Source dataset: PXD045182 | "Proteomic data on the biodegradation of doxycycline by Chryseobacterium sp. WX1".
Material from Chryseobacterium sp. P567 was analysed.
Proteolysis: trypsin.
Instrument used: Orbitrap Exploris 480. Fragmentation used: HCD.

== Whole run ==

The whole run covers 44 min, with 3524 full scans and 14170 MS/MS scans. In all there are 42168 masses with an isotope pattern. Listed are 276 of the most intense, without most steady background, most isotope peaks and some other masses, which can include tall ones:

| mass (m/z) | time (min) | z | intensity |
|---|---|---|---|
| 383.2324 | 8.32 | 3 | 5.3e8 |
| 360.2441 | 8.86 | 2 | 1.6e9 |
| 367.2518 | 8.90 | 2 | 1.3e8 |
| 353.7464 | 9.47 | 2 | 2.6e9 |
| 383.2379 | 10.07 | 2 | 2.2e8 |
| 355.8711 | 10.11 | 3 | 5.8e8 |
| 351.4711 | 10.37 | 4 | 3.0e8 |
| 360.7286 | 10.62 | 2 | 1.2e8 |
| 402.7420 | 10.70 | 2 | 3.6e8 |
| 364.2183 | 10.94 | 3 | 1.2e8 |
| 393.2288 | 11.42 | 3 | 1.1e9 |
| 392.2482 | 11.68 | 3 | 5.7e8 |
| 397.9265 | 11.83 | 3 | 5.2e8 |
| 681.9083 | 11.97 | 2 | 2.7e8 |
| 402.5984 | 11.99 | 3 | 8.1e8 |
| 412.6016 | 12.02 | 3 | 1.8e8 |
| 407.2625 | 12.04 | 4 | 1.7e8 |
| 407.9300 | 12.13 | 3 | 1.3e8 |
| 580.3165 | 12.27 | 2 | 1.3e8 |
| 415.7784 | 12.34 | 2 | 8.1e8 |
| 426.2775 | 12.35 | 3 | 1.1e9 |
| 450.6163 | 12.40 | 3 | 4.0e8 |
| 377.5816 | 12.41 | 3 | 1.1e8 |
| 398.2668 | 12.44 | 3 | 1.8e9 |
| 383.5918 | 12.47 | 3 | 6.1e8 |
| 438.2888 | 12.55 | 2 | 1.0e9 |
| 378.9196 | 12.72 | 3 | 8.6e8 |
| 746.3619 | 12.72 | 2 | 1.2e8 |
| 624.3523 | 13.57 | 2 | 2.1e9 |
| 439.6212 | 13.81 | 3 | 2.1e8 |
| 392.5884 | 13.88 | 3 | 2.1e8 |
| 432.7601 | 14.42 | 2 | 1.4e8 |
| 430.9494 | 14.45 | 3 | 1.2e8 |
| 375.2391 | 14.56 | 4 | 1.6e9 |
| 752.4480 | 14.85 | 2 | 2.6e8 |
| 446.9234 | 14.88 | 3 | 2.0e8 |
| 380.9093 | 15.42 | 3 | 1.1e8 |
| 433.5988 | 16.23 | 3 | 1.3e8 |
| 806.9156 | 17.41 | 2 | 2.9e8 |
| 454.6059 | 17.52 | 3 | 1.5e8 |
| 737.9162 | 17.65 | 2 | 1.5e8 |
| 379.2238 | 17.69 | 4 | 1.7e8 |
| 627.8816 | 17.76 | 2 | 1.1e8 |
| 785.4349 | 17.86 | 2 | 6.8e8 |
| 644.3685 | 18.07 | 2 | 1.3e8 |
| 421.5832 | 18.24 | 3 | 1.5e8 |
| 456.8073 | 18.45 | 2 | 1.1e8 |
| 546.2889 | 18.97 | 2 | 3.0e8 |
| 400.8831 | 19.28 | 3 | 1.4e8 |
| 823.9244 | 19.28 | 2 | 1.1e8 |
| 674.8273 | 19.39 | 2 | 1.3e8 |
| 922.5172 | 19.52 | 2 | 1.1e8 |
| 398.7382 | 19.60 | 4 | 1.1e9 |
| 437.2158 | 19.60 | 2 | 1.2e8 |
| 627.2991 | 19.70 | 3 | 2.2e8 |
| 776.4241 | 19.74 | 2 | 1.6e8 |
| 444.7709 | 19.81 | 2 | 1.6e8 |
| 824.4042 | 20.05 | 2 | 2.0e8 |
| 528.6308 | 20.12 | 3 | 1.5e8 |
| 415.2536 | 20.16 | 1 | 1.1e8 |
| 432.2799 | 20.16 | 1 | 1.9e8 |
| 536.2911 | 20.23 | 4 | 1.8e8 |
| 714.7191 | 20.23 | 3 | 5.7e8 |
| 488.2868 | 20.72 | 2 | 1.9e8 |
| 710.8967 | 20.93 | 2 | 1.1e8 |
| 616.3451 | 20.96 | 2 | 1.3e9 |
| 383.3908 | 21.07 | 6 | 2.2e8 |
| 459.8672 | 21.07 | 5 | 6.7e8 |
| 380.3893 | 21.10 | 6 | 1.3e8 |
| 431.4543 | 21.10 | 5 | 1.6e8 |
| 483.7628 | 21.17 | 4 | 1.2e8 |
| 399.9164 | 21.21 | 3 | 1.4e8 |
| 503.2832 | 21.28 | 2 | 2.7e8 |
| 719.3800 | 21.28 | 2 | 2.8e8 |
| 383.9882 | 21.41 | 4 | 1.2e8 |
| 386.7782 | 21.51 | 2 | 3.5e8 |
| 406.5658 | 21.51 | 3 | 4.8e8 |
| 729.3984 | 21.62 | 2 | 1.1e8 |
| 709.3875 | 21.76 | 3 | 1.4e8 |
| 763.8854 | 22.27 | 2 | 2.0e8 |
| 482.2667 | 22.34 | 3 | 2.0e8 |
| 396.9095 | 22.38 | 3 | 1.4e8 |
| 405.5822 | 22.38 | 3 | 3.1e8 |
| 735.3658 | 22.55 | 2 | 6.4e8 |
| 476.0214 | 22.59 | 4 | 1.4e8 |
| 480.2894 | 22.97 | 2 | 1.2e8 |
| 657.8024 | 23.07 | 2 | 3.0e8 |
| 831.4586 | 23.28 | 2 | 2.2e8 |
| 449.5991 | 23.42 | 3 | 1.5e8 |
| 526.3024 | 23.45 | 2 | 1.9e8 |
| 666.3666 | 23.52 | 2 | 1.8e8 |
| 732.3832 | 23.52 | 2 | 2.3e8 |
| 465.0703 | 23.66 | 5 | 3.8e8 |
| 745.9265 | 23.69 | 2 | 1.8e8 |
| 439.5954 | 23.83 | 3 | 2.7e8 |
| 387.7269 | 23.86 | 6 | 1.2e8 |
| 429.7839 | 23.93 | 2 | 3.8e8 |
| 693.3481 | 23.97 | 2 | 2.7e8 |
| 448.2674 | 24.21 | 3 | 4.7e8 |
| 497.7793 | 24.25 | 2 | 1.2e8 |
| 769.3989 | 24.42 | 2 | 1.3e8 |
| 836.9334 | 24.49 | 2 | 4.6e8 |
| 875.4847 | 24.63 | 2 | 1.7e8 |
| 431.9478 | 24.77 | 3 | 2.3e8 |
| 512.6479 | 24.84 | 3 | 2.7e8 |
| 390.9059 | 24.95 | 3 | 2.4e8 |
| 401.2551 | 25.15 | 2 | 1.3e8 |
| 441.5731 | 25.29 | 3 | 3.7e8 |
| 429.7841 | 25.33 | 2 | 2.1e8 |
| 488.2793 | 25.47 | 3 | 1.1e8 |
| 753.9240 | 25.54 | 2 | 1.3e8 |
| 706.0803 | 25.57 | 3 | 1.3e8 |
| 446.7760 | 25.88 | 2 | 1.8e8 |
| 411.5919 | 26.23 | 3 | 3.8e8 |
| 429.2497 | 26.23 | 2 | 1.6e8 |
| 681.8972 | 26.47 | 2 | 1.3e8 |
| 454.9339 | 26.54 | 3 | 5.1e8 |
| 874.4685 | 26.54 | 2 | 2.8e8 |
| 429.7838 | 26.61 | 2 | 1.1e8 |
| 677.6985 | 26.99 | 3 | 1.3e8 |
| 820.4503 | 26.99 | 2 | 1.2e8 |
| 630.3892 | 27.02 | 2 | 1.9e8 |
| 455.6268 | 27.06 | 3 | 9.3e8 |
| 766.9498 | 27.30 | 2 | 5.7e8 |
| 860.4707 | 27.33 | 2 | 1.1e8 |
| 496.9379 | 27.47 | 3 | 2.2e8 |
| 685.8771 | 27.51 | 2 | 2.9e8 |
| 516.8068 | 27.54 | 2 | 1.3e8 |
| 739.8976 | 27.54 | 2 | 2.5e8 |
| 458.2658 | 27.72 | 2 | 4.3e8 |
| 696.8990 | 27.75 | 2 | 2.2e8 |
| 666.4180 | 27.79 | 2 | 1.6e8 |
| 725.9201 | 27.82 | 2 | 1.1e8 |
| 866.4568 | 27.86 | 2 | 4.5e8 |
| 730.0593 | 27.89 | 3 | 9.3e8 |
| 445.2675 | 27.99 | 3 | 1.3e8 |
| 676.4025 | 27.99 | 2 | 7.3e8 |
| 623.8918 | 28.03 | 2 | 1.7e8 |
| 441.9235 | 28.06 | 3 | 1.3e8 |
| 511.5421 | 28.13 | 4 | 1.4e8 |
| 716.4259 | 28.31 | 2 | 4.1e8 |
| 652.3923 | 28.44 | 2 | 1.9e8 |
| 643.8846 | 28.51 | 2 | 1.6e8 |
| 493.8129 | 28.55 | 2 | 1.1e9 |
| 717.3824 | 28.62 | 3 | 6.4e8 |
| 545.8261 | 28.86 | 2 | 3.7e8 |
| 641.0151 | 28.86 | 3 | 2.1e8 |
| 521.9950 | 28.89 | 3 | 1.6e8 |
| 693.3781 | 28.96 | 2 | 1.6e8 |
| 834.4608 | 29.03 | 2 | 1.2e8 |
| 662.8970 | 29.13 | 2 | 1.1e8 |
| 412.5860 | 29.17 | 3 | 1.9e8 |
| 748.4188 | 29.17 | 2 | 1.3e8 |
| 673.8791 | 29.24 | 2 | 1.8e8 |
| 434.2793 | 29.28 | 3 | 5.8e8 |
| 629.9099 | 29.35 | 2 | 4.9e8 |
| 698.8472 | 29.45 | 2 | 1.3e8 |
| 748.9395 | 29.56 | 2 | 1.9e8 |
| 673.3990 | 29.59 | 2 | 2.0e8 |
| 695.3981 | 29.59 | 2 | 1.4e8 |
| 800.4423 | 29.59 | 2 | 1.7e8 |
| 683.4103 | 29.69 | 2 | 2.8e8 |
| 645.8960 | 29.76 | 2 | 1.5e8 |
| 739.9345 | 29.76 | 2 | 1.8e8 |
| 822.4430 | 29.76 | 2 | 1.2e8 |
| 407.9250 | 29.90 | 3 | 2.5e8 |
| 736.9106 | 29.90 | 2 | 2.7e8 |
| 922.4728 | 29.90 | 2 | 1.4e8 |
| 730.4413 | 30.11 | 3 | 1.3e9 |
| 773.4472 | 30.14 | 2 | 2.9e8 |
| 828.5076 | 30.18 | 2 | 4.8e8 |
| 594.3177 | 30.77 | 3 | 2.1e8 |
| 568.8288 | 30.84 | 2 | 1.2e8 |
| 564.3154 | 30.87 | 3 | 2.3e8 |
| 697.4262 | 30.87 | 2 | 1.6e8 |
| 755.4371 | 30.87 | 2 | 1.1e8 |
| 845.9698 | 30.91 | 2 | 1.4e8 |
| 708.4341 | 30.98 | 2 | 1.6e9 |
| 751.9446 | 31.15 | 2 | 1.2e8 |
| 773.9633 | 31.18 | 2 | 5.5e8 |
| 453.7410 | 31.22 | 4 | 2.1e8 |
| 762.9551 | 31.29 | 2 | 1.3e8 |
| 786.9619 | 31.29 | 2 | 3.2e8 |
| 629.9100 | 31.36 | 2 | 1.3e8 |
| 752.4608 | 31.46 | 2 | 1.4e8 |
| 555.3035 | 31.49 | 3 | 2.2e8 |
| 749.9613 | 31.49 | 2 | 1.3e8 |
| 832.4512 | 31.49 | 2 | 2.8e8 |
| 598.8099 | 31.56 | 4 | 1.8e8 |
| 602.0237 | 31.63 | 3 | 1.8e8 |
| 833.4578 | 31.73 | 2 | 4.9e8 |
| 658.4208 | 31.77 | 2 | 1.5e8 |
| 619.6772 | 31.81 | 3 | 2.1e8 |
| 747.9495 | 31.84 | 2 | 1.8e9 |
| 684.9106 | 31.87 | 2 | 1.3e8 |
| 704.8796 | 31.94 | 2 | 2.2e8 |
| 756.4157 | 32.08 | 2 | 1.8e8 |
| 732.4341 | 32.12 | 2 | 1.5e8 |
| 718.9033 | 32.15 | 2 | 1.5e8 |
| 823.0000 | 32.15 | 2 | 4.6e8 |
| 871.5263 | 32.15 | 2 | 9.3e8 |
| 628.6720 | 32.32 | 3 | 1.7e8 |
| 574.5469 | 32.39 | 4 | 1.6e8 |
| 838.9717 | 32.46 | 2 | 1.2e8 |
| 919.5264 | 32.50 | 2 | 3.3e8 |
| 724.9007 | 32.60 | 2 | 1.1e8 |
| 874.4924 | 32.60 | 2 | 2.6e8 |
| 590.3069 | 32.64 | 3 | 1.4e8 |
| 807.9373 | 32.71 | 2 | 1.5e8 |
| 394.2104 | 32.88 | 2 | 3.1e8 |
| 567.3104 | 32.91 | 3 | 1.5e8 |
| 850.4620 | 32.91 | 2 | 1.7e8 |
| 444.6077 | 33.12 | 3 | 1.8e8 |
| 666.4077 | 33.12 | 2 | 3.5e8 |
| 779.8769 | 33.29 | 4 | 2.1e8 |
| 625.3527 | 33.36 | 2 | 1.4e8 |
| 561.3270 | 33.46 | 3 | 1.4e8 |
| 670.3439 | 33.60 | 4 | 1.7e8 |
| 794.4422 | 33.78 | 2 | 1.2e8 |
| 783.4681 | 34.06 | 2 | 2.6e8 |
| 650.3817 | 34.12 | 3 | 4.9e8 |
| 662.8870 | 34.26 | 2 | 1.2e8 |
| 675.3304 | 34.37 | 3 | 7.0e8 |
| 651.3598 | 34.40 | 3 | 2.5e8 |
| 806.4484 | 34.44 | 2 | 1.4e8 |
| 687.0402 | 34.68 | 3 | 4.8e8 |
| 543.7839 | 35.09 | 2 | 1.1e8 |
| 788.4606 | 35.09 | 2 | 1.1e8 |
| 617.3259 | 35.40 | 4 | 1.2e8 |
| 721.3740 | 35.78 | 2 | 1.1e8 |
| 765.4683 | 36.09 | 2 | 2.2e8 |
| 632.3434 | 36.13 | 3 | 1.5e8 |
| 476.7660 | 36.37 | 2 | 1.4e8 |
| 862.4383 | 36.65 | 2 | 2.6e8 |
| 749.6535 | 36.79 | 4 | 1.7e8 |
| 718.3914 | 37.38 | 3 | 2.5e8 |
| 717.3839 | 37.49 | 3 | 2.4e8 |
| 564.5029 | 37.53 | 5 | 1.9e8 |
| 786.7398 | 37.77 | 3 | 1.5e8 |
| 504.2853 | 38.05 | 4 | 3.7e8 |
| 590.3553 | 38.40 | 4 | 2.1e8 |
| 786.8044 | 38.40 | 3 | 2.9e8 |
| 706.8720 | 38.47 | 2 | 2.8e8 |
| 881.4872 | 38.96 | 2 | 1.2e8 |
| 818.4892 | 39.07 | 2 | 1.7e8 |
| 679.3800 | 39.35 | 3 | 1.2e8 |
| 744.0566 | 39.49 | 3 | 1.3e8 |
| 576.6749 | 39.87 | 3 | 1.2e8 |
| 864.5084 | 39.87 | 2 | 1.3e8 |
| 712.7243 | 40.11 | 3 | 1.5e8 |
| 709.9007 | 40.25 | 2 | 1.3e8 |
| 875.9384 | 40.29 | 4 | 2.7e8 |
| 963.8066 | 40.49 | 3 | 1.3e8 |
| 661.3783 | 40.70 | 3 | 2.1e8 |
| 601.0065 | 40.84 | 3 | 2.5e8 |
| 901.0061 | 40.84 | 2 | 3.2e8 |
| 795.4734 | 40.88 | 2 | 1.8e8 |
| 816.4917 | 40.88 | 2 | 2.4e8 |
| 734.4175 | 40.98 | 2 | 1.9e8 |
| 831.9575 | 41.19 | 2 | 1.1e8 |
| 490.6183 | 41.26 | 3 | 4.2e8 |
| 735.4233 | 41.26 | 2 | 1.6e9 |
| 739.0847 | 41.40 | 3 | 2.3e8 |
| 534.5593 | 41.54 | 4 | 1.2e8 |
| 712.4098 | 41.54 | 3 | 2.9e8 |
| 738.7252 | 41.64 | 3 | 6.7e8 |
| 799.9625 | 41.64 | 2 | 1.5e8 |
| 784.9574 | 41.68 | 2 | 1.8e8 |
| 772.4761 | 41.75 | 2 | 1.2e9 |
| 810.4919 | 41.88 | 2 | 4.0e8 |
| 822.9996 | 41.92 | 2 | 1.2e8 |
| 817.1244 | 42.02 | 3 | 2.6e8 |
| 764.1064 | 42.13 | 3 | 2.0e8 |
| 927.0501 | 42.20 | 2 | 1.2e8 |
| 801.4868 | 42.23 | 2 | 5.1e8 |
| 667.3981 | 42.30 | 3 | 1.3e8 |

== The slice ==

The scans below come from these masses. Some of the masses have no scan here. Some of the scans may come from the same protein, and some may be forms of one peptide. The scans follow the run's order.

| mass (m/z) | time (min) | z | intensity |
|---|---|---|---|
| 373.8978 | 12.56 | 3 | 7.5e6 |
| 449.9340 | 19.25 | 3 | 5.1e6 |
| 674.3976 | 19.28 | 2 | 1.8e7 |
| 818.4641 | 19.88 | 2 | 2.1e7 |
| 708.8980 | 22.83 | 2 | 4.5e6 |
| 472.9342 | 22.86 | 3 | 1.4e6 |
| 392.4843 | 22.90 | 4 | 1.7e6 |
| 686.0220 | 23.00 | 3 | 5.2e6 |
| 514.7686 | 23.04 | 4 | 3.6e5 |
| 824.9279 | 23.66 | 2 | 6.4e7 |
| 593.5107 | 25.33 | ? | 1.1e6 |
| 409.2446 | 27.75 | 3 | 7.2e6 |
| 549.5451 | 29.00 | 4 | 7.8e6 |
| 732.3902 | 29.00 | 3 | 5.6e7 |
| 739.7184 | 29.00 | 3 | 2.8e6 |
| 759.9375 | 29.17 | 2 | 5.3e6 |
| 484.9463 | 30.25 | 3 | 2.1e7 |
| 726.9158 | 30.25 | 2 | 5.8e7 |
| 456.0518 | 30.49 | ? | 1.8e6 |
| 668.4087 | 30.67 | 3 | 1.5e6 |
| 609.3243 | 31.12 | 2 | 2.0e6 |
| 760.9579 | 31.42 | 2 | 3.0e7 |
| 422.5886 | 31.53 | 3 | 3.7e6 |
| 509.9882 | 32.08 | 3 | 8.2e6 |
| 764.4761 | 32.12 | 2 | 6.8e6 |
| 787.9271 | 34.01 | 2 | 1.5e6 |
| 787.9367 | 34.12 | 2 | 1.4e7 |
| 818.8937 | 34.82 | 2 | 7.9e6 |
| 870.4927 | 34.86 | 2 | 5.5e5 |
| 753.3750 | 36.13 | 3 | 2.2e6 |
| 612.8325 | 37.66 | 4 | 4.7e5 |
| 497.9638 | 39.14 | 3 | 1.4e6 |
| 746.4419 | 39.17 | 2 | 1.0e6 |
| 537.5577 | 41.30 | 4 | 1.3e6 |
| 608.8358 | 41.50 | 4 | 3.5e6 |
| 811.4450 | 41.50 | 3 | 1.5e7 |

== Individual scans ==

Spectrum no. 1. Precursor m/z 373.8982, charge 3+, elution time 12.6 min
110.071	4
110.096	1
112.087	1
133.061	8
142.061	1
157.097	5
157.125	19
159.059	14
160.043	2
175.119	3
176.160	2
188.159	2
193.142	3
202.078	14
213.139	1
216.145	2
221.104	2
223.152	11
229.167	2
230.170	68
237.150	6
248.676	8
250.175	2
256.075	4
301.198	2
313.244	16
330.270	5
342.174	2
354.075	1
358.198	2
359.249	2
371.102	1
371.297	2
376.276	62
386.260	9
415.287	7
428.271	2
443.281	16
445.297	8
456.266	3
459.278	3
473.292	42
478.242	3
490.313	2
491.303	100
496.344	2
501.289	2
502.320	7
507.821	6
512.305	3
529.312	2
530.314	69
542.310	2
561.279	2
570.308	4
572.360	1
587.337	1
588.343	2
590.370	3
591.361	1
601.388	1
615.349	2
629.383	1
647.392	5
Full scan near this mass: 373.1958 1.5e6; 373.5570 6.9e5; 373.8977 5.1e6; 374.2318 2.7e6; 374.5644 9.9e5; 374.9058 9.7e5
Proposed peptide: (tmt)-ATAGVDK(tmt)
Match confidence: highly likely
From: TetR/AcrR family transcriptional regulator (EU348_01020, A0A411DHK0, Chryseobacterium indologenes)
Fragment matches:
ion	m/z
y1	376.28
y2	491.30
y3	590.37
y4	647.39
b3	473.29
b4	530.31
b5	629.38
y1-NH3	359.25
y2-H2O²⁺	237.15
y3-H2O	572.36
b4-H2O	512.31
a3	445.30
a4	502.32
a5	601.39
int(GV)	157.10
whole tag	230.17

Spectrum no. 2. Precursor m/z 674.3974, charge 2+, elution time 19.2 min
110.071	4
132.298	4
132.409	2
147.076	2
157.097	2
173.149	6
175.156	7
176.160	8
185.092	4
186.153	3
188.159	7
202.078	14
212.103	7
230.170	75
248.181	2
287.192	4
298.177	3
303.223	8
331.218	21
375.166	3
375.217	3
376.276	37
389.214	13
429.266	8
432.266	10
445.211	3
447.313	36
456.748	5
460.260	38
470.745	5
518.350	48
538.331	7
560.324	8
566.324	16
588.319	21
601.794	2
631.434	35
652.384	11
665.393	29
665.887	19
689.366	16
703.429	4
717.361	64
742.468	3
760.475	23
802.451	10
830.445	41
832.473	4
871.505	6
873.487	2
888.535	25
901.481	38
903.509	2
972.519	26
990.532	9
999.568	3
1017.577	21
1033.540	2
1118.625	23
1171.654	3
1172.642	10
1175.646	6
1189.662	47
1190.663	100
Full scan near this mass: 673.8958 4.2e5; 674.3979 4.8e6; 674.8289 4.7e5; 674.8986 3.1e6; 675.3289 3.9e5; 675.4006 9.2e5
Proposed peptide: (tmt)-TEQEIAAK(tmt)
Match confidence: almost certain
From: DNA topoisomerase 1 (topA, A0A411DNY2, Chryseobacterium indologenes)
Fragment matches:
ion	m/z
y1	376.28
y2	447.31
y3	518.35
y4	631.43
y5	760.48
y6	888.54
y7	1017.58
b1	331.22
b2	460.26
b3	588.32
b4	717.36
b5	830.45
b6	901.48
b7	972.52
y5-H2O	742.47
y6-NH3	871.51
y7-H2O	999.57
a1	303.22
a2	432.27
a3	560.32
a4	689.37
a5	802.45
a6	873.49
prec-H2O²⁺	665.39
prec-NH3²⁺	665.89
whole tag	230.17

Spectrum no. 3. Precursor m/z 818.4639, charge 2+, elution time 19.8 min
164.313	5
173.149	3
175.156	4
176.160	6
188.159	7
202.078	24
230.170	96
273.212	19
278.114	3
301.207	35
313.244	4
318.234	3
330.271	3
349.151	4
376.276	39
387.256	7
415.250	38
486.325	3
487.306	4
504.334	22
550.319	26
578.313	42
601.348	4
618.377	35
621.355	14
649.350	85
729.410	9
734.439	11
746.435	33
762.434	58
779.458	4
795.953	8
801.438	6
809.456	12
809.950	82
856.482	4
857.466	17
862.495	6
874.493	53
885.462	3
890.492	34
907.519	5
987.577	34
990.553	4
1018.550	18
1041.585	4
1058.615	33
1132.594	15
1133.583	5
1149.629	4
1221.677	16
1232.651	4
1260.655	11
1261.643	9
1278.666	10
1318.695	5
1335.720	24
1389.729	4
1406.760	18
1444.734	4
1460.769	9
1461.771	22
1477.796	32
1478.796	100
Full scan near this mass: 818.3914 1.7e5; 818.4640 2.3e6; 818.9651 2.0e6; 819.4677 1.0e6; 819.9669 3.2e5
Proposed peptide: (tmt)-ANYAIQQNQK(tmt)
Match confidence: almost certain
From: TolC family protein (EU348_02265, A0A411DI96, Chryseobacterium indologenes)
Fragment matches:
ion	m/z
y1	376.28
y2	504.33
y3	618.38
y4	746.44
y5	874.49
y6	987.58
y7	1058.62
y8	1221.68
y9	1335.72
b1	301.21
b2	415.25
b3	578.31
b4	649.35
b5	762.43
b6	890.49
b7	1018.55
b8	1132.59
b9	1260.66
y2-H2O	486.33
y2-NH3	487.31
y3-NH3	601.35
y4-NH3	729.41
y5-NH3	857.47
y7-NH3	1041.59
y9-NH3	1318.70
a1	273.21
a2	387.26
a3	550.32
a4	621.36
a5	734.44
a6	862.50
a7	990.55
a9	1232.65
prec-H2O²⁺	809.46
prec-NH3²⁺	809.95
int(NY)	278.11
int(NYA)	349.15
whole tag	230.17

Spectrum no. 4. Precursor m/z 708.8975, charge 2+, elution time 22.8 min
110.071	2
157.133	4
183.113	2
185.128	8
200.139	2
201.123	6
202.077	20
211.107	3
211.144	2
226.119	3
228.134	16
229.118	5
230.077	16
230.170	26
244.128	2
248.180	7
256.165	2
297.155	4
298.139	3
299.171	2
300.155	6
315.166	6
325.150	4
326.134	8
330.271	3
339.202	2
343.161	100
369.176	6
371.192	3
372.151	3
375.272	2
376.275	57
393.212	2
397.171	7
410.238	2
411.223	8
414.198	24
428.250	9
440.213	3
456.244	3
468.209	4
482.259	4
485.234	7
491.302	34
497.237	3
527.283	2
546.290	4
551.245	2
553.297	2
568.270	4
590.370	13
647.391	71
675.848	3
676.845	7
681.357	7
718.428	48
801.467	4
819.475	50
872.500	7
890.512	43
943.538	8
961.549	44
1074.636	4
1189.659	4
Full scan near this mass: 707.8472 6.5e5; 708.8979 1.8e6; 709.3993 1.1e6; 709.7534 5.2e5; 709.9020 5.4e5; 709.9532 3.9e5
Against scan 1, this peptide measures about 297.11 Da heavier. Shared peaks include that scan's y1, y2, y3 and y4.
Proposed peptide: INDIAATAGVDK(tmt)
Match confidence: almost certain
From: TetR/AcrR family transcriptional regulator (EU348_01020, A0A411DHK0, Chryseobacterium indologenes)
Fragment matches:
ion	m/z
y1	376.28
y2	491.30
y3	590.37
y4	647.39
y5	718.43
y6	819.48
y6²⁺	410.24
y7	890.51
y8	961.55
y9	1074.64
y10	1189.66
b2	228.13
b3	343.16
b4	456.24
b5	527.28
y6-H2O	801.47
y7-H2O	872.50
y8-H2O	943.54
b2-NH3	211.11
b3-H2O	325.15
b3-NH3	326.13
b7-H2O	681.36
a2	200.14
a3	315.17
a4	428.25
int(IA-CO)	157.13
int(IA)	185.13
int(DI-CO)	201.12
int(AAT-H2O)	226.12
int(DI)	229.12
int(ND)	230.08
int(AAT)	244.13
int(IAA)	256.17
int(DIA)	300.16
int(DIAA)	371.19
int(NDIA)	414.20
whole tag	230.17

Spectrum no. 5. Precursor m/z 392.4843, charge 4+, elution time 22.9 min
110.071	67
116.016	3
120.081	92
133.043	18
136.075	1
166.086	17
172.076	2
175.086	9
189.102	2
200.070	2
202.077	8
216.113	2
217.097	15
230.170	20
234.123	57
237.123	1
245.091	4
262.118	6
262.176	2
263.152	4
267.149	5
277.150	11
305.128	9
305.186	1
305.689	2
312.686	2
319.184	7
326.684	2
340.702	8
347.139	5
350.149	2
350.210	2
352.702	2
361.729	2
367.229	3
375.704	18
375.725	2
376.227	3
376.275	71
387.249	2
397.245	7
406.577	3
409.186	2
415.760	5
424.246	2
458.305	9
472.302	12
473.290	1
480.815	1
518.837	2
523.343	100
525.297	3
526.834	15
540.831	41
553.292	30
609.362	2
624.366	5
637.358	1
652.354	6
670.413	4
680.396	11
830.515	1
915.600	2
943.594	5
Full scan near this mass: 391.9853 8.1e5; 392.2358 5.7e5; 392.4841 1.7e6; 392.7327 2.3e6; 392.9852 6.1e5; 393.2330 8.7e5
Proposed peptide: (tmt)-K(tmt)GEGIHHLAF
Match confidence: highly likely
From: Methylmalonyl-CoA epimerase (mce, A0A411DPK9, Chryseobacterium indologenes)
Fragment matches:
ion	m/z
y1	166.09
y2	237.12
y3	350.21
b3²⁺	387.25
b4	830.52
b4²⁺	415.76
b5	943.59
b5²⁺	472.30
b6²⁺	540.83
b7²⁺	609.36
b7³⁺	406.58
a5	915.60
imm. H	110.07
imm. F	120.08
whole tag	230.17

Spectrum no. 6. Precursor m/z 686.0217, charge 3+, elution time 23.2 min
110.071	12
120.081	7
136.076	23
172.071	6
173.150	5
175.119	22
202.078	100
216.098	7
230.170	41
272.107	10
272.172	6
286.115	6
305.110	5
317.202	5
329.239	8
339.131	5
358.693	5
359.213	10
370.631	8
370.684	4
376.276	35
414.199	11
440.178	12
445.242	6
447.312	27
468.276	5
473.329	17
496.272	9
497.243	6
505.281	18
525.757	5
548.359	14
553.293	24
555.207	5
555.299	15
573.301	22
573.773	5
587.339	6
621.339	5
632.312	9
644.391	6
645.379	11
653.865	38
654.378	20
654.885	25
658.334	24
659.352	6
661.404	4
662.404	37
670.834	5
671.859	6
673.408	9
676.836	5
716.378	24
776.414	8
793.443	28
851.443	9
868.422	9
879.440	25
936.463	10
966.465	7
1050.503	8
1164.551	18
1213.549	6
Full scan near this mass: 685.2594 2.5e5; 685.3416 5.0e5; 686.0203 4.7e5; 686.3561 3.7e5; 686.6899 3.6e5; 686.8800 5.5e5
Proposed peptide: (tmt)-STSPGGYGGGNVMNTAK(tmt)
Match confidence: almost certain
From: NADPH-dependent oxidoreductase (EU348_15320, A0A411DQ36, Chryseobacterium indologenes)
Fragment matches:
ion	m/z
y1	376.28
y2	447.31
y3	548.36
y4	662.40
y5	793.44
b1	317.20
b3	505.28
b5	659.35
b6	716.38
b7	879.44
b8	936.46
b10	1050.50
b11	1164.55
y4-H2O	644.39
y4-NH3	645.38
y5-NH3	776.41
a7	851.44
int(GGG)	172.07
int(GGGN)	286.12
imm. Y	136.08
whole tag	230.17

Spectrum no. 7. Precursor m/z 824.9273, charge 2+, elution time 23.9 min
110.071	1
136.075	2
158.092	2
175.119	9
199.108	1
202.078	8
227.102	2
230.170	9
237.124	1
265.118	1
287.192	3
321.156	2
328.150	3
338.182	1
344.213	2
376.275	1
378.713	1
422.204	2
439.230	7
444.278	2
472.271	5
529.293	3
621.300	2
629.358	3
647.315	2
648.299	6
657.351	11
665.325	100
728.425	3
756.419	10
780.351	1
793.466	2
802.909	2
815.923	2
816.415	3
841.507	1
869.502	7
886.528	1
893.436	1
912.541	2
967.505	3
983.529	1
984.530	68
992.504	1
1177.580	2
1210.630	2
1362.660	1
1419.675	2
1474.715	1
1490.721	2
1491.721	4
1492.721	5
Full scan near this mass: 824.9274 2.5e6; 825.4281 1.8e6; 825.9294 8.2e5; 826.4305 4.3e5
Proposed peptide: (tmt)-GGQGQVLDPETYR
Match confidence: almost certain
From: Cytochrome c oxidase accessory protein CcoG (ccoG, A0AAD0YWJ2, Chryseobacterium indologenes)
Fragment matches:
ion	m/z
y1	175.12
y2	338.18
y3	439.23
y5	665.33
y6	780.35
y7	893.44
y8	992.50
y10	1177.58
y12	1362.66
b1	287.19
b2	344.21
b3	472.27
b4	529.29
b5	657.35
b6	756.42
b7	869.50
b8	984.53
b10	1210.63
y1-NH3	158.09
y2-NH3	321.16
y3-NH3	422.20
y5-H2O	647.32
y5-NH3	648.30
b8-NH3	967.51
a3	444.28
a5	629.36
a6	728.43
a7	841.51
prec-H2O²⁺	815.92
prec-NH3²⁺	816.42
int(PE-CO)	199.11
int(PE)	227.10
int(TY-CO)	237.12
int(TY)	265.12
int(PET)	328.15
imm. Y	136.08
whole tag	230.17

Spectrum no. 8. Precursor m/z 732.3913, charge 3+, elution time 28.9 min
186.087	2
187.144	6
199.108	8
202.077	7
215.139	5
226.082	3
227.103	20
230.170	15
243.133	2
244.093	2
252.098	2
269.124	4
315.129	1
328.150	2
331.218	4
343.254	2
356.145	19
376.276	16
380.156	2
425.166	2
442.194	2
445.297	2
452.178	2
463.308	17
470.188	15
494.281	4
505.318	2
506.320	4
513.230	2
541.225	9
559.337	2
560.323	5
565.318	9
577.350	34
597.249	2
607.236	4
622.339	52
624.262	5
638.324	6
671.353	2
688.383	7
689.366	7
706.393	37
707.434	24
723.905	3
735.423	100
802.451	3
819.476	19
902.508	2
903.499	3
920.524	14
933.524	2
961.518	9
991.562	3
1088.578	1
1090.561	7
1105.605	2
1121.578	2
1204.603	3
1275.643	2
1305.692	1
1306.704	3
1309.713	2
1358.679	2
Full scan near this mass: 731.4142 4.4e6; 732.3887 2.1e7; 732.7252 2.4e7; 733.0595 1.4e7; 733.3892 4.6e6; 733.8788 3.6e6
Proposed peptide: (tmt)-TYAGIPEENATLENSK(tmt)
Match confidence: almost certain
From: Agmatinase (speB, A0A411DJH5, Chryseobacterium indologenes)
Fragment matches:
ion	m/z
y1	376.28
y2	463.31
y3	577.35
y4	706.39
y5	819.48
y6	920.52
y7	991.56
y8	1105.61
b1	331.22
b2	494.28
b3	565.32
b4	622.34
b5	735.42
b7	961.52
b8	1090.56
b9	1204.60
b10	1275.64
y2-H2O	445.30
y3-H2O	559.34
y3-NH3	560.32
y4-H2O	688.38
y4-NH3	689.37
y5-NH3	802.45
y6-H2O	902.51
y6-NH3	903.50
y8-NH3	1088.58
b11-H2O	1358.68
a5	707.43
a7	933.52
int(NA)	186.09
int(TL-CO)	187.14
int(PE-CO)	199.11
int(TL)	215.14
int(EN-H2O)	226.08
int(PE)	227.10
int(LE)	243.13
int(EN)	244.09
int(ENA)	315.13
int(PEE)	356.15
int(PEEN)	470.19
int(PEENA)	541.23
whole tag	230.17

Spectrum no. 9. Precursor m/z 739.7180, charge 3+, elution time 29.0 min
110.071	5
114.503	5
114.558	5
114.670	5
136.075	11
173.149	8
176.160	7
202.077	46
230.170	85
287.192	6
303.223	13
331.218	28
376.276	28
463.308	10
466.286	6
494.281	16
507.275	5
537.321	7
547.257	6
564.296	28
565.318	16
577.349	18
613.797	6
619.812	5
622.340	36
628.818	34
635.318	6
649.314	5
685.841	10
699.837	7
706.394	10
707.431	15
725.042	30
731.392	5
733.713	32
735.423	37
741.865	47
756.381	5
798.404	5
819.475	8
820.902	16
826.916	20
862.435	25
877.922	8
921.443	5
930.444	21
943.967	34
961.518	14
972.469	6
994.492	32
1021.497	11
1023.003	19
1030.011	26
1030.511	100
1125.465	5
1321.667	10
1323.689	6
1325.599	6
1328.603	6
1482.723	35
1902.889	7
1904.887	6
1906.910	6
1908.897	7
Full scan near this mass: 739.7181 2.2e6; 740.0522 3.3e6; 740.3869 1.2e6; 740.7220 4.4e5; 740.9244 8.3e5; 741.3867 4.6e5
Proposed peptide: not identified

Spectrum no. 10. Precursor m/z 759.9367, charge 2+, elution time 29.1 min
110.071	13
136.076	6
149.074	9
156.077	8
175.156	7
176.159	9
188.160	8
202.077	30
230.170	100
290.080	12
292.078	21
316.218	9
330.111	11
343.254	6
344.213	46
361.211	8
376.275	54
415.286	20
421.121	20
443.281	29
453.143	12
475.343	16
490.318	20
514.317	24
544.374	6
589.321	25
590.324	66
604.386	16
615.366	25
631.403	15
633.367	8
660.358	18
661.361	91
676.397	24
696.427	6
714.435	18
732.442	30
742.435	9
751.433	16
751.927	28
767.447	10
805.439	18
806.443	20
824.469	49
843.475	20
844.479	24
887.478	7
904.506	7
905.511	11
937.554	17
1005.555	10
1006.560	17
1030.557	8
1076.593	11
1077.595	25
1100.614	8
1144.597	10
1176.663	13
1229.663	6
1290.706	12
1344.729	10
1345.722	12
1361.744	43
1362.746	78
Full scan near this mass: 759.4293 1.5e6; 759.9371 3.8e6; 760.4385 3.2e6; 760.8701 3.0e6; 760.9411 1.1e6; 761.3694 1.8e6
Proposed peptide: none found

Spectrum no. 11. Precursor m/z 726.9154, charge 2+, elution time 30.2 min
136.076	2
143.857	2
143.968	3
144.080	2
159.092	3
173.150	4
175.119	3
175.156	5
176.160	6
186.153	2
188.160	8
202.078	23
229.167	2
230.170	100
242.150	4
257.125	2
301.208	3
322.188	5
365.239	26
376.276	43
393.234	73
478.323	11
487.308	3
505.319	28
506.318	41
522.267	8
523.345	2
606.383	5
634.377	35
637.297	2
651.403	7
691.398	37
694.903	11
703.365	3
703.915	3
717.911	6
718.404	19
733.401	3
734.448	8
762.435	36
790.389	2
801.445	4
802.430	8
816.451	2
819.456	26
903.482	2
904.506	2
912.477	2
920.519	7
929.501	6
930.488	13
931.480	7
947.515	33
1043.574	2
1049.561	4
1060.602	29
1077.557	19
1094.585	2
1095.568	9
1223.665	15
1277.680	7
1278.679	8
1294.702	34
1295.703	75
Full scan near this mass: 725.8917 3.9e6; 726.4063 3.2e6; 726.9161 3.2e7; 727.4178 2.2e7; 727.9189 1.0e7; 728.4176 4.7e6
Proposed peptide: (tmt)-YIQQWEK(tmt)
Match confidence: highly likely
From: DNA topoisomerase 1 (topA, A0A411DNY2, Chryseobacterium indologenes)
Fragment matches:
ion	m/z
y1	376.28
y2	505.32
y3	691.40
y4	819.46
y5	947.52
y6	1060.60
b1	393.23
b2	506.32
b3	634.38
b4	762.44
b6	1077.56
y2-H2O	487.31
y4-H2O	801.45
y4-NH3	802.43
y5-H2O	929.50
y6-NH3	1043.57
b5-NH3	931.48
a1	365.24
a2	478.32
a3	606.38
a6	1049.56
prec-H2O²⁺	717.91
prec-NH3²⁺	718.40
int(IQ)	242.15
int(QQ)	257.13
imm. Y	136.08
imm. W	159.09
whole tag	230.17

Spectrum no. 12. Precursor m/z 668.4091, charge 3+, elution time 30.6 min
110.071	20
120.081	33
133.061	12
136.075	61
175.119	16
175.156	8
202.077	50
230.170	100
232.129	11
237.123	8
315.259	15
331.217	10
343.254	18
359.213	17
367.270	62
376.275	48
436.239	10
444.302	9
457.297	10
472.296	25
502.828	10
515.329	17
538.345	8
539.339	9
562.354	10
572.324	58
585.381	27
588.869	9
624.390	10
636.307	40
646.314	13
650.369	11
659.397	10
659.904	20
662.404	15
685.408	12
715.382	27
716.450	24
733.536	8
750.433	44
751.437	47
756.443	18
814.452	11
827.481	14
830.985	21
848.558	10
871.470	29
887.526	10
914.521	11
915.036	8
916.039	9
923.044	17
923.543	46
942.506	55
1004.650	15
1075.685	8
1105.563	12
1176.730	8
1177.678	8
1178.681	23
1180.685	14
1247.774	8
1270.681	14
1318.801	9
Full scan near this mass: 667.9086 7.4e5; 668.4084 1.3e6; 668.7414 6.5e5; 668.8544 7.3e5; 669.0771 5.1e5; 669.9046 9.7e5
Proposed peptide: (tmt)-INDIAATAGVDK(tmt)K(tmt)
Match confidence: almost certain
From: TetR/AcrR family transcriptional regulator (EU348_01020, A0A411DHK0, Chryseobacterium indologenes)
Fragment matches:
ion	m/z
y1	376.28
y2	733.54
y2²⁺	367.27
y3	848.56
y5	1004.65
y5²⁺	502.83
y6	1075.69
y6²⁺	538.35
y7	1176.73
y7²⁺	588.87
y8	1247.77
y8²⁺	624.39
y9	1318.80
y9²⁺	659.90
y10²⁺	716.45
y12²⁺	830.99
b1	343.25
b2	457.30
b3	572.32
b4	685.41
b5	756.44
b6	827.48
b11	1270.68
a1	315.26
prec-H2O³⁺	662.40
whole tag	230.17

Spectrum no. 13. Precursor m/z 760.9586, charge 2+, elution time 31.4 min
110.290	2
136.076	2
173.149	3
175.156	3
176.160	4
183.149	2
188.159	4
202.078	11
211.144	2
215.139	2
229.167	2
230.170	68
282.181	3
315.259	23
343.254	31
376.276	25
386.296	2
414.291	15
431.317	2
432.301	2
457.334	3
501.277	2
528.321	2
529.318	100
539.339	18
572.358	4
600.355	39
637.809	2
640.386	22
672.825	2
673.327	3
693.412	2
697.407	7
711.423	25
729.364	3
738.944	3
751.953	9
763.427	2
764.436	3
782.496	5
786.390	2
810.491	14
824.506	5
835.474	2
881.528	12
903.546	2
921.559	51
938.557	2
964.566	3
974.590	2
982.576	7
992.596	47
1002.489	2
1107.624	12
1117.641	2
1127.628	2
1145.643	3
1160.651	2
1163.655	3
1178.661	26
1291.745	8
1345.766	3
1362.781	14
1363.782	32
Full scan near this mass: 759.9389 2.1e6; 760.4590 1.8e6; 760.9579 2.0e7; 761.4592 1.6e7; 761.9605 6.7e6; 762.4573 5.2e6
Proposed peptide: (tmt)-IADAPIATYK(tmt)
Match confidence: almost certain
From: DNA topoisomerase 1 (topA, A0A411DNY2, Chryseobacterium indologenes)
Fragment matches:
ion	m/z
y1	376.28
y2	539.34
y3	640.39
y4	711.42
y5	824.51
y6	921.56
y7	992.60
y8	1107.62
y9	1178.66
b1	343.25
b2	414.29
b3	529.32
b4	600.36
b5	697.41
b6	810.49
b7	881.53
b8	982.58
b9	1145.64
y4-H2O	693.41
y6-H2O	903.55
y7-H2O	974.59
y9-H2O	1160.65
b8-H2O	964.57
b9-H2O	1127.63
a1	315.26
a2	386.30
a4	572.36
a6	782.50
a9	1117.64
prec-H2O²⁺	751.95
int(PI-CO)	183.15
int(PI)	211.14
int(API)	282.18
imm. Y	136.08
whole tag	230.17

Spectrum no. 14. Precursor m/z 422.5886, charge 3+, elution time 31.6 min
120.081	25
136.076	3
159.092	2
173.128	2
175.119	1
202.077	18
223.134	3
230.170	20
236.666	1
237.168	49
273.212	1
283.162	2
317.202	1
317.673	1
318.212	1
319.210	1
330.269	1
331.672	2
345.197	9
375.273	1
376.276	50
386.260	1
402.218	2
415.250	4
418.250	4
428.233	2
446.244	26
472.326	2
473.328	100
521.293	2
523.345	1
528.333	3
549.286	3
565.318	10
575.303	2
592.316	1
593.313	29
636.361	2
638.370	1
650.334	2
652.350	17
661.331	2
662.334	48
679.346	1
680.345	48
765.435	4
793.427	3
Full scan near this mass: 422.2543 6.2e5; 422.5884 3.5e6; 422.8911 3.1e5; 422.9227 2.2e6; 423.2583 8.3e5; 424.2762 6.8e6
Proposed peptide: (tmt)-DTFSLPK(tmt)
Match confidence: highly likely
From: NADPH-dependent oxidoreductase (EU348_15320, A0A411DQ36, Chryseobacterium indologenes)
Fragment matches:
ion	m/z
y1	376.28
y2	473.33
y2²⁺	237.17
b1	345.20
b2	446.24
b3	593.31
b4	680.35
b5	793.43
b2-H2O	428.23
b3-H2O	575.30
b4-H2O	662.33
a1	317.20
a2	418.25
a3	565.32
a4	652.35
a5	765.44
imm. F	120.08
whole tag	230.17

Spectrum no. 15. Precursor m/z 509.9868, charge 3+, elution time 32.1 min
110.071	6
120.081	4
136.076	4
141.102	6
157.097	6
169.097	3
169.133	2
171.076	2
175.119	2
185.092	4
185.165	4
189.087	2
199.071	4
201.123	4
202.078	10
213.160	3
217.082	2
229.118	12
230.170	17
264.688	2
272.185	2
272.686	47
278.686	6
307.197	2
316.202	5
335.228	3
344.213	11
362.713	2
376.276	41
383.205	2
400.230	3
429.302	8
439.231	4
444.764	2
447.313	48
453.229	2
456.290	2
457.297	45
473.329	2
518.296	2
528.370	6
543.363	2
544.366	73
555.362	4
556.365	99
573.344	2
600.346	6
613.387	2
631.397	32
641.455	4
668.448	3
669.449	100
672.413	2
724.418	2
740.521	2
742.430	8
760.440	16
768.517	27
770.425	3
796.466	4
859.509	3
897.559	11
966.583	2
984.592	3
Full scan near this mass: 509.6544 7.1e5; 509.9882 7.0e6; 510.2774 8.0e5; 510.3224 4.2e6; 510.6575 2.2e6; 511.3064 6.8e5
Proposed peptide: (tmt)-NLVIVESPAK(tmt)
Match confidence: almost certain
From: DNA topoisomerase 1 (topA, A0A411DNY2, Chryseobacterium indologenes)
Fragment matches:
ion	m/z
y1	376.28
y2	447.31
y3	544.37
y3²⁺	272.69
y4	631.40
y4²⁺	316.20
y5	760.44
y6	859.51
b1	344.21
b2	457.30
b3	556.37
b4	669.45
b5	768.52
b6	897.56
b7	984.59
y4-H2O	613.39
y4-H2O²⁺	307.20
y5-H2O	742.43
b7-H2O	966.58
a2	429.30
a3	528.37
a4	641.46
a5	740.52
int(PA-CO)	141.10
int(SP-CO)	157.10
int(PA)	169.10
int(SP)	185.09
int(LV-CO)	185.17
int(ES-CO)	189.09
int(ES-H2O)	199.07
int(VE-CO)	201.12
int(LV)	213.16
int(ES)	217.08
int(VE)	229.12
whole tag	230.17

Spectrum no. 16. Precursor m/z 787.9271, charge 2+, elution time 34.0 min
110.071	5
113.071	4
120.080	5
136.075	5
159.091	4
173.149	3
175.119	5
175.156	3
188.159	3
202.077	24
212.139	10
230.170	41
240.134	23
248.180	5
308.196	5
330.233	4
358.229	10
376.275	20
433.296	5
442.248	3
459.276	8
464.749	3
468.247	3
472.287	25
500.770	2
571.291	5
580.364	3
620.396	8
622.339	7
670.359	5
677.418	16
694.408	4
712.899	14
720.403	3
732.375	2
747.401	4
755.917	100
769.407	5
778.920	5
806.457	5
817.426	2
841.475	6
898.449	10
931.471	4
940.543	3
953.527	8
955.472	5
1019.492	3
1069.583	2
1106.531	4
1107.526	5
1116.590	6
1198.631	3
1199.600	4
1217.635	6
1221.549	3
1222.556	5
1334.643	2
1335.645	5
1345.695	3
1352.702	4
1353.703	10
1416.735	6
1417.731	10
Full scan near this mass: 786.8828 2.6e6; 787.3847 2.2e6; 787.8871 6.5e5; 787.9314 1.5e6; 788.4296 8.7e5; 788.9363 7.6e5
Proposed peptide: (tmt)-QTYFEGPFK(tmt)
Match confidence: highly likely
From: Cytochrome c oxidase accessory protein CcoG (ccoG, A0AAD0YWJ2, Chryseobacterium indologenes)
Fragment matches:
ion	m/z
y1	376.28
y3	620.40
y4	677.42
y5	806.46
y6	953.53
y7	1116.59
y8	1217.64
b1	358.23
b2	459.28
b3	622.34
b4	769.41
b5	898.45
b6	955.47
b8	1199.60
b2-NH3	442.25
a1	330.23
imm. F	120.08
imm. Y	136.08
whole tag	230.17

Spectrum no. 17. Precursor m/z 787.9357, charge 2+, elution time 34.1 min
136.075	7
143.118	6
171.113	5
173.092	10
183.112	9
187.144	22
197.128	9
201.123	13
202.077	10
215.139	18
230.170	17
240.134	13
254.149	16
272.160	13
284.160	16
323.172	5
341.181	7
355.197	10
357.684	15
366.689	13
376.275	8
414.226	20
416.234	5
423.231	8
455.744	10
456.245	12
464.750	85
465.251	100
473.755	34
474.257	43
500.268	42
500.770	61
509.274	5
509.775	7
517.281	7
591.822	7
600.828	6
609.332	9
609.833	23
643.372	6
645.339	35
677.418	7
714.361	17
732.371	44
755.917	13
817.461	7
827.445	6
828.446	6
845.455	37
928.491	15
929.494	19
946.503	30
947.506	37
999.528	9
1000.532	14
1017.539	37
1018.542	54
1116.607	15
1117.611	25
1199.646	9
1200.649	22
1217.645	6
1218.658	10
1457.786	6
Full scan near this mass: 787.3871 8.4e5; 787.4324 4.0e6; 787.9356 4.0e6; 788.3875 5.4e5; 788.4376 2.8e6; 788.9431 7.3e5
Proposed peptide: no peptide assigned

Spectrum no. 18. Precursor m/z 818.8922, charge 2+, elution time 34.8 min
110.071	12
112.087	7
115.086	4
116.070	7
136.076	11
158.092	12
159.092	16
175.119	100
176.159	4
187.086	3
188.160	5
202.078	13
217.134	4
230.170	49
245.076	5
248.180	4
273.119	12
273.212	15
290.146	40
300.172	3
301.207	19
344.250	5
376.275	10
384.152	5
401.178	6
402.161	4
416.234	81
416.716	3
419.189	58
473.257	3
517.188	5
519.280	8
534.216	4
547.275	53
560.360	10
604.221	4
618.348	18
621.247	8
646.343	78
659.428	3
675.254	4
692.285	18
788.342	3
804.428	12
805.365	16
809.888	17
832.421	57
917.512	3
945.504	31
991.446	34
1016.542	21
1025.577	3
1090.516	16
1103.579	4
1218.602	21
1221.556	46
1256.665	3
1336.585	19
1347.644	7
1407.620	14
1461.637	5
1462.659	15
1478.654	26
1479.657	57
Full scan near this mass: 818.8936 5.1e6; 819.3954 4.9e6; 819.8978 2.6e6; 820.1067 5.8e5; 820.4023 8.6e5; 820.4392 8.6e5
Proposed peptide: (tmt)-ADMVWLASDEDR
Match confidence: almost certain
From: DNA topoisomerase 1 (topA, A0A411DNY2, Chryseobacterium indologenes)
Fragment matches:
ion	m/z
y1	175.12
y2	290.15
y3	419.19
y4	534.22
y5	621.25
y6	692.29
y7	805.37
y8	991.45
y9	1090.52
y10	1221.56
y11	1336.59
b1	301.21
b2	416.23
b3	547.28
b4	646.34
b5	832.42
b6	945.50
b7	1016.54
b8	1103.58
b9	1218.60
b10	1347.64
b11	1462.66
y1-NH3	158.09
y2-NH3	273.12
y3-H2O	401.18
y3-NH3	402.16
y4-NH3	517.19
y5-NH3	604.22
y6-NH3	675.25
y7-NH3	788.34
a1	273.21
a3	519.28
a4	618.35
a5	804.43
a6	917.51
prec-H2O²⁺	809.89
int(DE)	245.08
int(WL)	300.17
imm. R-NH3	112.09
imm. W	159.09
whole tag	230.17

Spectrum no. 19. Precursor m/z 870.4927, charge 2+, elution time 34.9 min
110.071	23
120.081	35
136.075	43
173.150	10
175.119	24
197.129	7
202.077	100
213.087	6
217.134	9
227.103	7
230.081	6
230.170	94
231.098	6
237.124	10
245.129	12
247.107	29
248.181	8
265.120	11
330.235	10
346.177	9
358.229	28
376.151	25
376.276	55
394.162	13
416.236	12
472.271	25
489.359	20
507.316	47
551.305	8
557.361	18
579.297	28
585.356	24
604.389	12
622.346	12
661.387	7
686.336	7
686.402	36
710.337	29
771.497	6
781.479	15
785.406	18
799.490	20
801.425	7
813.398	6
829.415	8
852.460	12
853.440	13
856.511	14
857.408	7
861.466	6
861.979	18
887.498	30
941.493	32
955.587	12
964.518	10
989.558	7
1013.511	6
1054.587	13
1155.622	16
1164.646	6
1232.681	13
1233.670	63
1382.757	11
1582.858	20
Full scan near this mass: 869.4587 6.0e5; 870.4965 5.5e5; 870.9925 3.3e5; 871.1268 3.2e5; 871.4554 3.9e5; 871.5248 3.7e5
Proposed peptide: (tmt)-QNITIGVYDMK(tmt)
Match confidence: almost certain
From: Cytochrome c oxidase accessory protein CcoG (ccoG, A0AAD0YWJ2, Chryseobacterium indologenes)
Fragment matches:
ion	m/z
y1	376.28
y2	507.32
y3	622.35
y4	785.41
y6	941.49
y7	1054.59
y8	1155.62
y10	1382.76
b1	358.23
b2	472.27
b3	585.36
b4	686.40
b5	799.49
b6	856.51
b7	955.59
b9	1233.67
b5-H2O	781.48
a1	330.24
a3	557.36
a5	771.50
prec-NH3²⁺	861.98
imm. Y	136.08
whole tag	230.17

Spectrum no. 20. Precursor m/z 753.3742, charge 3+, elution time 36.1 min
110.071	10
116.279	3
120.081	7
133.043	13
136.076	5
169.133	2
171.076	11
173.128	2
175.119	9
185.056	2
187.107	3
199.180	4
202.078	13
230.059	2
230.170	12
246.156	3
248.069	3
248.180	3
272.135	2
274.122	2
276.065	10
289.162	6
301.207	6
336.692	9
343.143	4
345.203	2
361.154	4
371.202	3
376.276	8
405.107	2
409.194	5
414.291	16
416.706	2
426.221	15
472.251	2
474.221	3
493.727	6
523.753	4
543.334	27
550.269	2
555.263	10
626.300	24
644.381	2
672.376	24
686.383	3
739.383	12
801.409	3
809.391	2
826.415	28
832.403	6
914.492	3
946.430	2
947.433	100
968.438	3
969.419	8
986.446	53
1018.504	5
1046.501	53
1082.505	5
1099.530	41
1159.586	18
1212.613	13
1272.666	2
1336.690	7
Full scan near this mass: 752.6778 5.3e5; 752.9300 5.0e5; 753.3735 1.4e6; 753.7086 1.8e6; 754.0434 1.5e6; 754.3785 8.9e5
Proposed peptide: (tmt)-AIEEC(cam)DVIIC(cam)SLAEHNR
Match confidence: almost certain
From: NADPH-dependent oxidoreductase (EU348_15320, A0A411DQ36, Chryseobacterium indologenes)
Fragment matches:
ion	m/z
y1	175.12
y2	289.16
y3	426.22
y4	555.26
y5	626.30
y6	739.38
y7	826.42
y8	986.45
y8²⁺	493.73
y9	1099.53
y9²⁺	550.27
y10	1212.61
b1	301.21
b2	414.29
b3	543.33
b4	672.38
b5	832.40
b6	947.43
b7	1046.50
b8	1159.59
b9	1272.67
y2-NH3	272.14
y3-NH3	409.19
y7-NH3	809.39
y8-H2O	968.44
y8-NH3	969.42
y9-NH3	1082.51
a4	644.38
a7	1018.50
int(C(cam)S-H2O)	230.06
int(C(cam)S)	248.07
int(IC(cam))	274.12
int(C(cam)D)	276.07
int(IC(cam)S-H2O)	343.14
int(IC(cam)S)	361.15
int(EC(cam)D)	405.11
imm. H	110.07
imm. C(cam)	133.04
whole tag	230.17

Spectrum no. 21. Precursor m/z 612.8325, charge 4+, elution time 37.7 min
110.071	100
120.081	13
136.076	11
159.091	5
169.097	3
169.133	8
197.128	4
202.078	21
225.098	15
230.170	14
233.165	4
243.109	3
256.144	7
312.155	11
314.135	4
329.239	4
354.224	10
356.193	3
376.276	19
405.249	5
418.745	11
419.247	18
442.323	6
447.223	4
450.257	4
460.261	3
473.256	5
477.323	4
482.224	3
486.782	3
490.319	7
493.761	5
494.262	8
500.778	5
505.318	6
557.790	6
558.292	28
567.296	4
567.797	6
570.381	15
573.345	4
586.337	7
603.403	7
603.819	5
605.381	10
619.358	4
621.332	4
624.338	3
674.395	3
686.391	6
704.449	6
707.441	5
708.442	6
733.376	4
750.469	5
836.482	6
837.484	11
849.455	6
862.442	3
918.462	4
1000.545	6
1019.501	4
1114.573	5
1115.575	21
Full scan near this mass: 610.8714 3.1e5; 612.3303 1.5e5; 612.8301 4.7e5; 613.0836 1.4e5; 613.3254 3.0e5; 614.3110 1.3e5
Proposed peptide: (tmt)-NEIM(ox)QSAEQLNQLVQTK(tmt)
Match confidence: highly likely
From: TolC family protein (EU348_02265, A0A411DI96, Chryseobacterium indologenes)
Fragment matches:
ion	m/z
y1	376.28
y2	477.32
y3	605.38
y4	704.45
b2	473.26
b3	586.34
b4	733.38
b7	1019.50
whole tag	230.17

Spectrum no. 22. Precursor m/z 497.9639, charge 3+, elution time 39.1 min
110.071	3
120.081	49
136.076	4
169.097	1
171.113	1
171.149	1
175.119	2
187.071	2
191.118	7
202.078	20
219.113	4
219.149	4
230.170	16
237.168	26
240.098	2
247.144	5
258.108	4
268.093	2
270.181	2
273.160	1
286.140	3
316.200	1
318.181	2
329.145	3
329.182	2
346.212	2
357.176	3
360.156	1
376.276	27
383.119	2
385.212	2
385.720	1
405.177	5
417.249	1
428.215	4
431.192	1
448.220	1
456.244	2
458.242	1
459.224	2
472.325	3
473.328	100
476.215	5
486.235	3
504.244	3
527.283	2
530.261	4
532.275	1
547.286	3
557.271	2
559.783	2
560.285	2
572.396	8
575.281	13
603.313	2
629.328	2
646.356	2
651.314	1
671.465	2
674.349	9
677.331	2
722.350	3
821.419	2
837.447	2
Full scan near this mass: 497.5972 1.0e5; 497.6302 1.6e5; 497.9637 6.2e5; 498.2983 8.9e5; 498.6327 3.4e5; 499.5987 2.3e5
Proposed peptide: FAADAVVFVVPK(tmt)
Match confidence: almost certain
From: Phosphate ABC transporter substrate-binding protein (EU348_01940, A0A411DHZ2, Chryseobacterium indologenes)
Fragment matches:
ion	m/z
y1	376.28
y2	473.33
y2²⁺	237.17
y3	572.40
y4	671.47
b2	219.11
b4	405.18
b5	476.22
b6	575.28
b7	674.35
b8	821.42
b6-H2O	557.27
a2	191.12
a5	448.22
a6	547.29
a7	646.36
int(AV)	171.11
int(AD)	187.07
int(VF-CO)	219.15
int(VF)	247.14
int(AAD)	258.11
int(AVV)	270.18
int(DAV)	286.14
int(AADA)	329.15
int(VVF)	346.21
int(ADAV)	357.18
int(AVVF)	417.25
imm. F	120.08
whole tag	230.17

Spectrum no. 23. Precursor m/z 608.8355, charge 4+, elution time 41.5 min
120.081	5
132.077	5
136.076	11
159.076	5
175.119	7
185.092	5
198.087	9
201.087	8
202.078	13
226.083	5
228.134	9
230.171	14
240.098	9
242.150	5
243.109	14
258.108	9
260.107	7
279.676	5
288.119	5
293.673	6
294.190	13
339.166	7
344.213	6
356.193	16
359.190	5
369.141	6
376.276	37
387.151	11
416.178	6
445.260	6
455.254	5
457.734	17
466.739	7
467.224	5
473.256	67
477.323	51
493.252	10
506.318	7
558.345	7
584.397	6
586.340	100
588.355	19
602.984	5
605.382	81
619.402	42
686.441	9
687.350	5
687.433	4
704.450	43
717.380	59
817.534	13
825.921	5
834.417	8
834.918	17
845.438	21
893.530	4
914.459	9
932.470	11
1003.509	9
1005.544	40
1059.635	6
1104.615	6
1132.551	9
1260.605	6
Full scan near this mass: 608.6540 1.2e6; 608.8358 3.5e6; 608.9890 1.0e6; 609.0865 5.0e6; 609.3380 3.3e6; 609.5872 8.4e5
Relative to scan 21, the neutral mass is about 15.99 Da lighter. Recurring here: that scan's b2, b3, y1, y2, y3 and y4. Shifted by that mass: that scan's b4 to 717.38, b7 to 1003.51.
Proposed peptide: (tmt)-NEIMQSAEQLNQLVQTK(tmt)
Match confidence: almost certain
From: TolC family protein (EU348_02265, A0A411DI96, Chryseobacterium indologenes)
Fragment matches:
ion	m/z
y1	376.28
y2	477.32
y3	605.38
y4	704.45
y5	817.53
y7	1059.64
b1	344.21
b2	473.26
b3	586.34
b4	717.38
b5	845.44
b6	932.47
b7	1003.51
b8	1132.55
b9	1260.61
y3-NH3	588.36
y3-H2O²⁺	294.19
y4-H2O	686.44
b6-H2O	914.46
a2	445.26
a3	558.35
int(SA)	159.08
int(AE)	201.09
int(LN)	228.13
int(EQ-H2O)	240.10
int(QL)	242.15
int(NQ)	243.11
int(EQ)	258.11
int(MQ)	260.11
int(SAE)	288.12
int(QLN)	356.19
int(QSAE)	416.18
whole tag	230.17

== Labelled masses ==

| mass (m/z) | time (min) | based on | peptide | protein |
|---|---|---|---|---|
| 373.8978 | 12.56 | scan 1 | (tmt)-ATAGVDK(tmt) | TetR/AcrR family transcriptional regulator (A0A411DHK0) |
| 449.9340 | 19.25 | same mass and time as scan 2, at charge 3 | (tmt)-TEQEIAAK(tmt) | topA |
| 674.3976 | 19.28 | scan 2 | (tmt)-TEQEIAAK(tmt) | topA |
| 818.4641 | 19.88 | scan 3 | (tmt)-ANYAIQQNQK(tmt) | TolC family protein (A0A411DI96) |
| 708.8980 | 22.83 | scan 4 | INDIAATAGVDK(tmt) | TetR/AcrR family transcriptional regulator (A0A411DHK0) |
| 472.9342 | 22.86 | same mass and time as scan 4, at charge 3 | INDIAATAGVDK(tmt) | TetR/AcrR family transcriptional regulator (A0A411DHK0) |
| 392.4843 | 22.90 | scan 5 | (tmt)-K(tmt)GEGIHHLAF | mce |
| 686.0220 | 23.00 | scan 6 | (tmt)-STSPGGYGGGNVMNTAK(tmt) | NADPH-dependent oxidoreductase (A0A411DQ36) |
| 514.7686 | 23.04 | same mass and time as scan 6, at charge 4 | (tmt)-STSPGGYGGGNVMNTAK(tmt) | NADPH-dependent oxidoreductase (A0A411DQ36) |
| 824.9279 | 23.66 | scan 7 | (tmt)-GGQGQVLDPETYR | ccoG |
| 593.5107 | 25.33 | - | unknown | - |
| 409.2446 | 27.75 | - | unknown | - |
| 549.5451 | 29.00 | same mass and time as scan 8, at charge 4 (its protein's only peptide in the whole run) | (tmt)-TYAGIPEENATLENSK(tmt) | speB (rests on one peptide) |
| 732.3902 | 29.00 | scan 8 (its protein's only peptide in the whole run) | (tmt)-TYAGIPEENATLENSK(tmt) | speB (rests on one peptide) |
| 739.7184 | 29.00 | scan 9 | unknown | - |
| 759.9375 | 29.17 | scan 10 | unknown | - |
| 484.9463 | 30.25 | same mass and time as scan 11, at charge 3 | (tmt)-YIQQWEK(tmt) | topA |
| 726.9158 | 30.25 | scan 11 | (tmt)-YIQQWEK(tmt) | topA |
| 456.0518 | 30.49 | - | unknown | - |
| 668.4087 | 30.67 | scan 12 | (tmt)-INDIAATAGVDK(tmt)K(tmt) | TetR/AcrR family transcriptional regulator (A0A411DHK0) |
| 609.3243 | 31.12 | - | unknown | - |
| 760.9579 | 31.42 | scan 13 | (tmt)-IADAPIATYK(tmt) | topA |
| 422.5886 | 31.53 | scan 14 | (tmt)-DTFSLPK(tmt) | NADPH-dependent oxidoreductase (A0A411DQ36) |
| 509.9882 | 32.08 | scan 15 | (tmt)-NLVIVESPAK(tmt) | topA |
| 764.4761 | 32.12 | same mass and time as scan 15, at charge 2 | (tmt)-NLVIVESPAK(tmt) | topA |
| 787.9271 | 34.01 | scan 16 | (tmt)-QTYFEGPFK(tmt) | ccoG |
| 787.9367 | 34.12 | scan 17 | unknown | - |
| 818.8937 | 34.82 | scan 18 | (tmt)-ADMVWLASDEDR | topA |
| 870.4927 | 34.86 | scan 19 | (tmt)-QNITIGVYDMK(tmt) | ccoG |
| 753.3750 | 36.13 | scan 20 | (tmt)-AIEEC(cam)DVIIC(cam)SLAEHNR | NADPH-dependent oxidoreductase (A0A411DQ36) |
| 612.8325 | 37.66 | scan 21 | (tmt)-NEIM(ox)QSAEQLNQLVQTK(tmt) | TolC family protein (A0A411DI96) |
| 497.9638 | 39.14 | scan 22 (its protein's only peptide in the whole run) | FAADAVVFVVPK(tmt) | Phosphate ABC transporter substrate-binding protein (A0A411DHZ2) (rests on one peptide) |
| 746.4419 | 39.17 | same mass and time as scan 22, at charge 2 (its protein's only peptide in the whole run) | FAADAVVFVVPK(tmt) | Phosphate ABC transporter substrate-binding protein (A0A411DHZ2) (rests on one peptide) |
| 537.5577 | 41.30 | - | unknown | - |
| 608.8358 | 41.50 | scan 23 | (tmt)-NEIMQSAEQLNQLVQTK(tmt) | TolC family protein (A0A411DI96) |
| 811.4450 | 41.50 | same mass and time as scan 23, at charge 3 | (tmt)-NEIMQSAEQLNQLVQTK(tmt) | TolC family protein (A0A411DI96) |

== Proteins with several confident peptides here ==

- Scans 1, 4 and 12: 3 peptides of TetR/AcrR family transcriptional regulator (EU348_01020, A0A411DHK0, Chryseobacterium indologenes). These scans cover residues 38-50 of its 212 residues.
- Scans 2, 11, 13, 15 and 18: 5 peptides of DNA topoisomerase 1 (topA, A0A411DNY2, Chryseobacterium indologenes). These scans cover residues 4-13, 73-84, 200-207, 700-709 and 762-768 of its 858 residues.
- Scans 3, 21 and 23: 2 peptides of TolC family protein (EU348_02265, A0A411DI96, Chryseobacterium indologenes). These scans cover residues 307-316 and 394-410 of its 413 residues.
- Scans 6, 14 and 20: 3 peptides of NADPH-dependent oxidoreductase (EU348_15320, A0A411DQ36, Chryseobacterium indologenes). These scans cover residues 64-80, 110-126 and 138-144 of its 176 residues.
- Scans 7, 16 and 19: 3 peptides of Cytochrome c oxidase accessory protein CcoG (ccoG, A0AAD0YWJ2, Chryseobacterium indologenes). These scans cover residues 11-23, 455-465 and 473-481 of its 484 residues.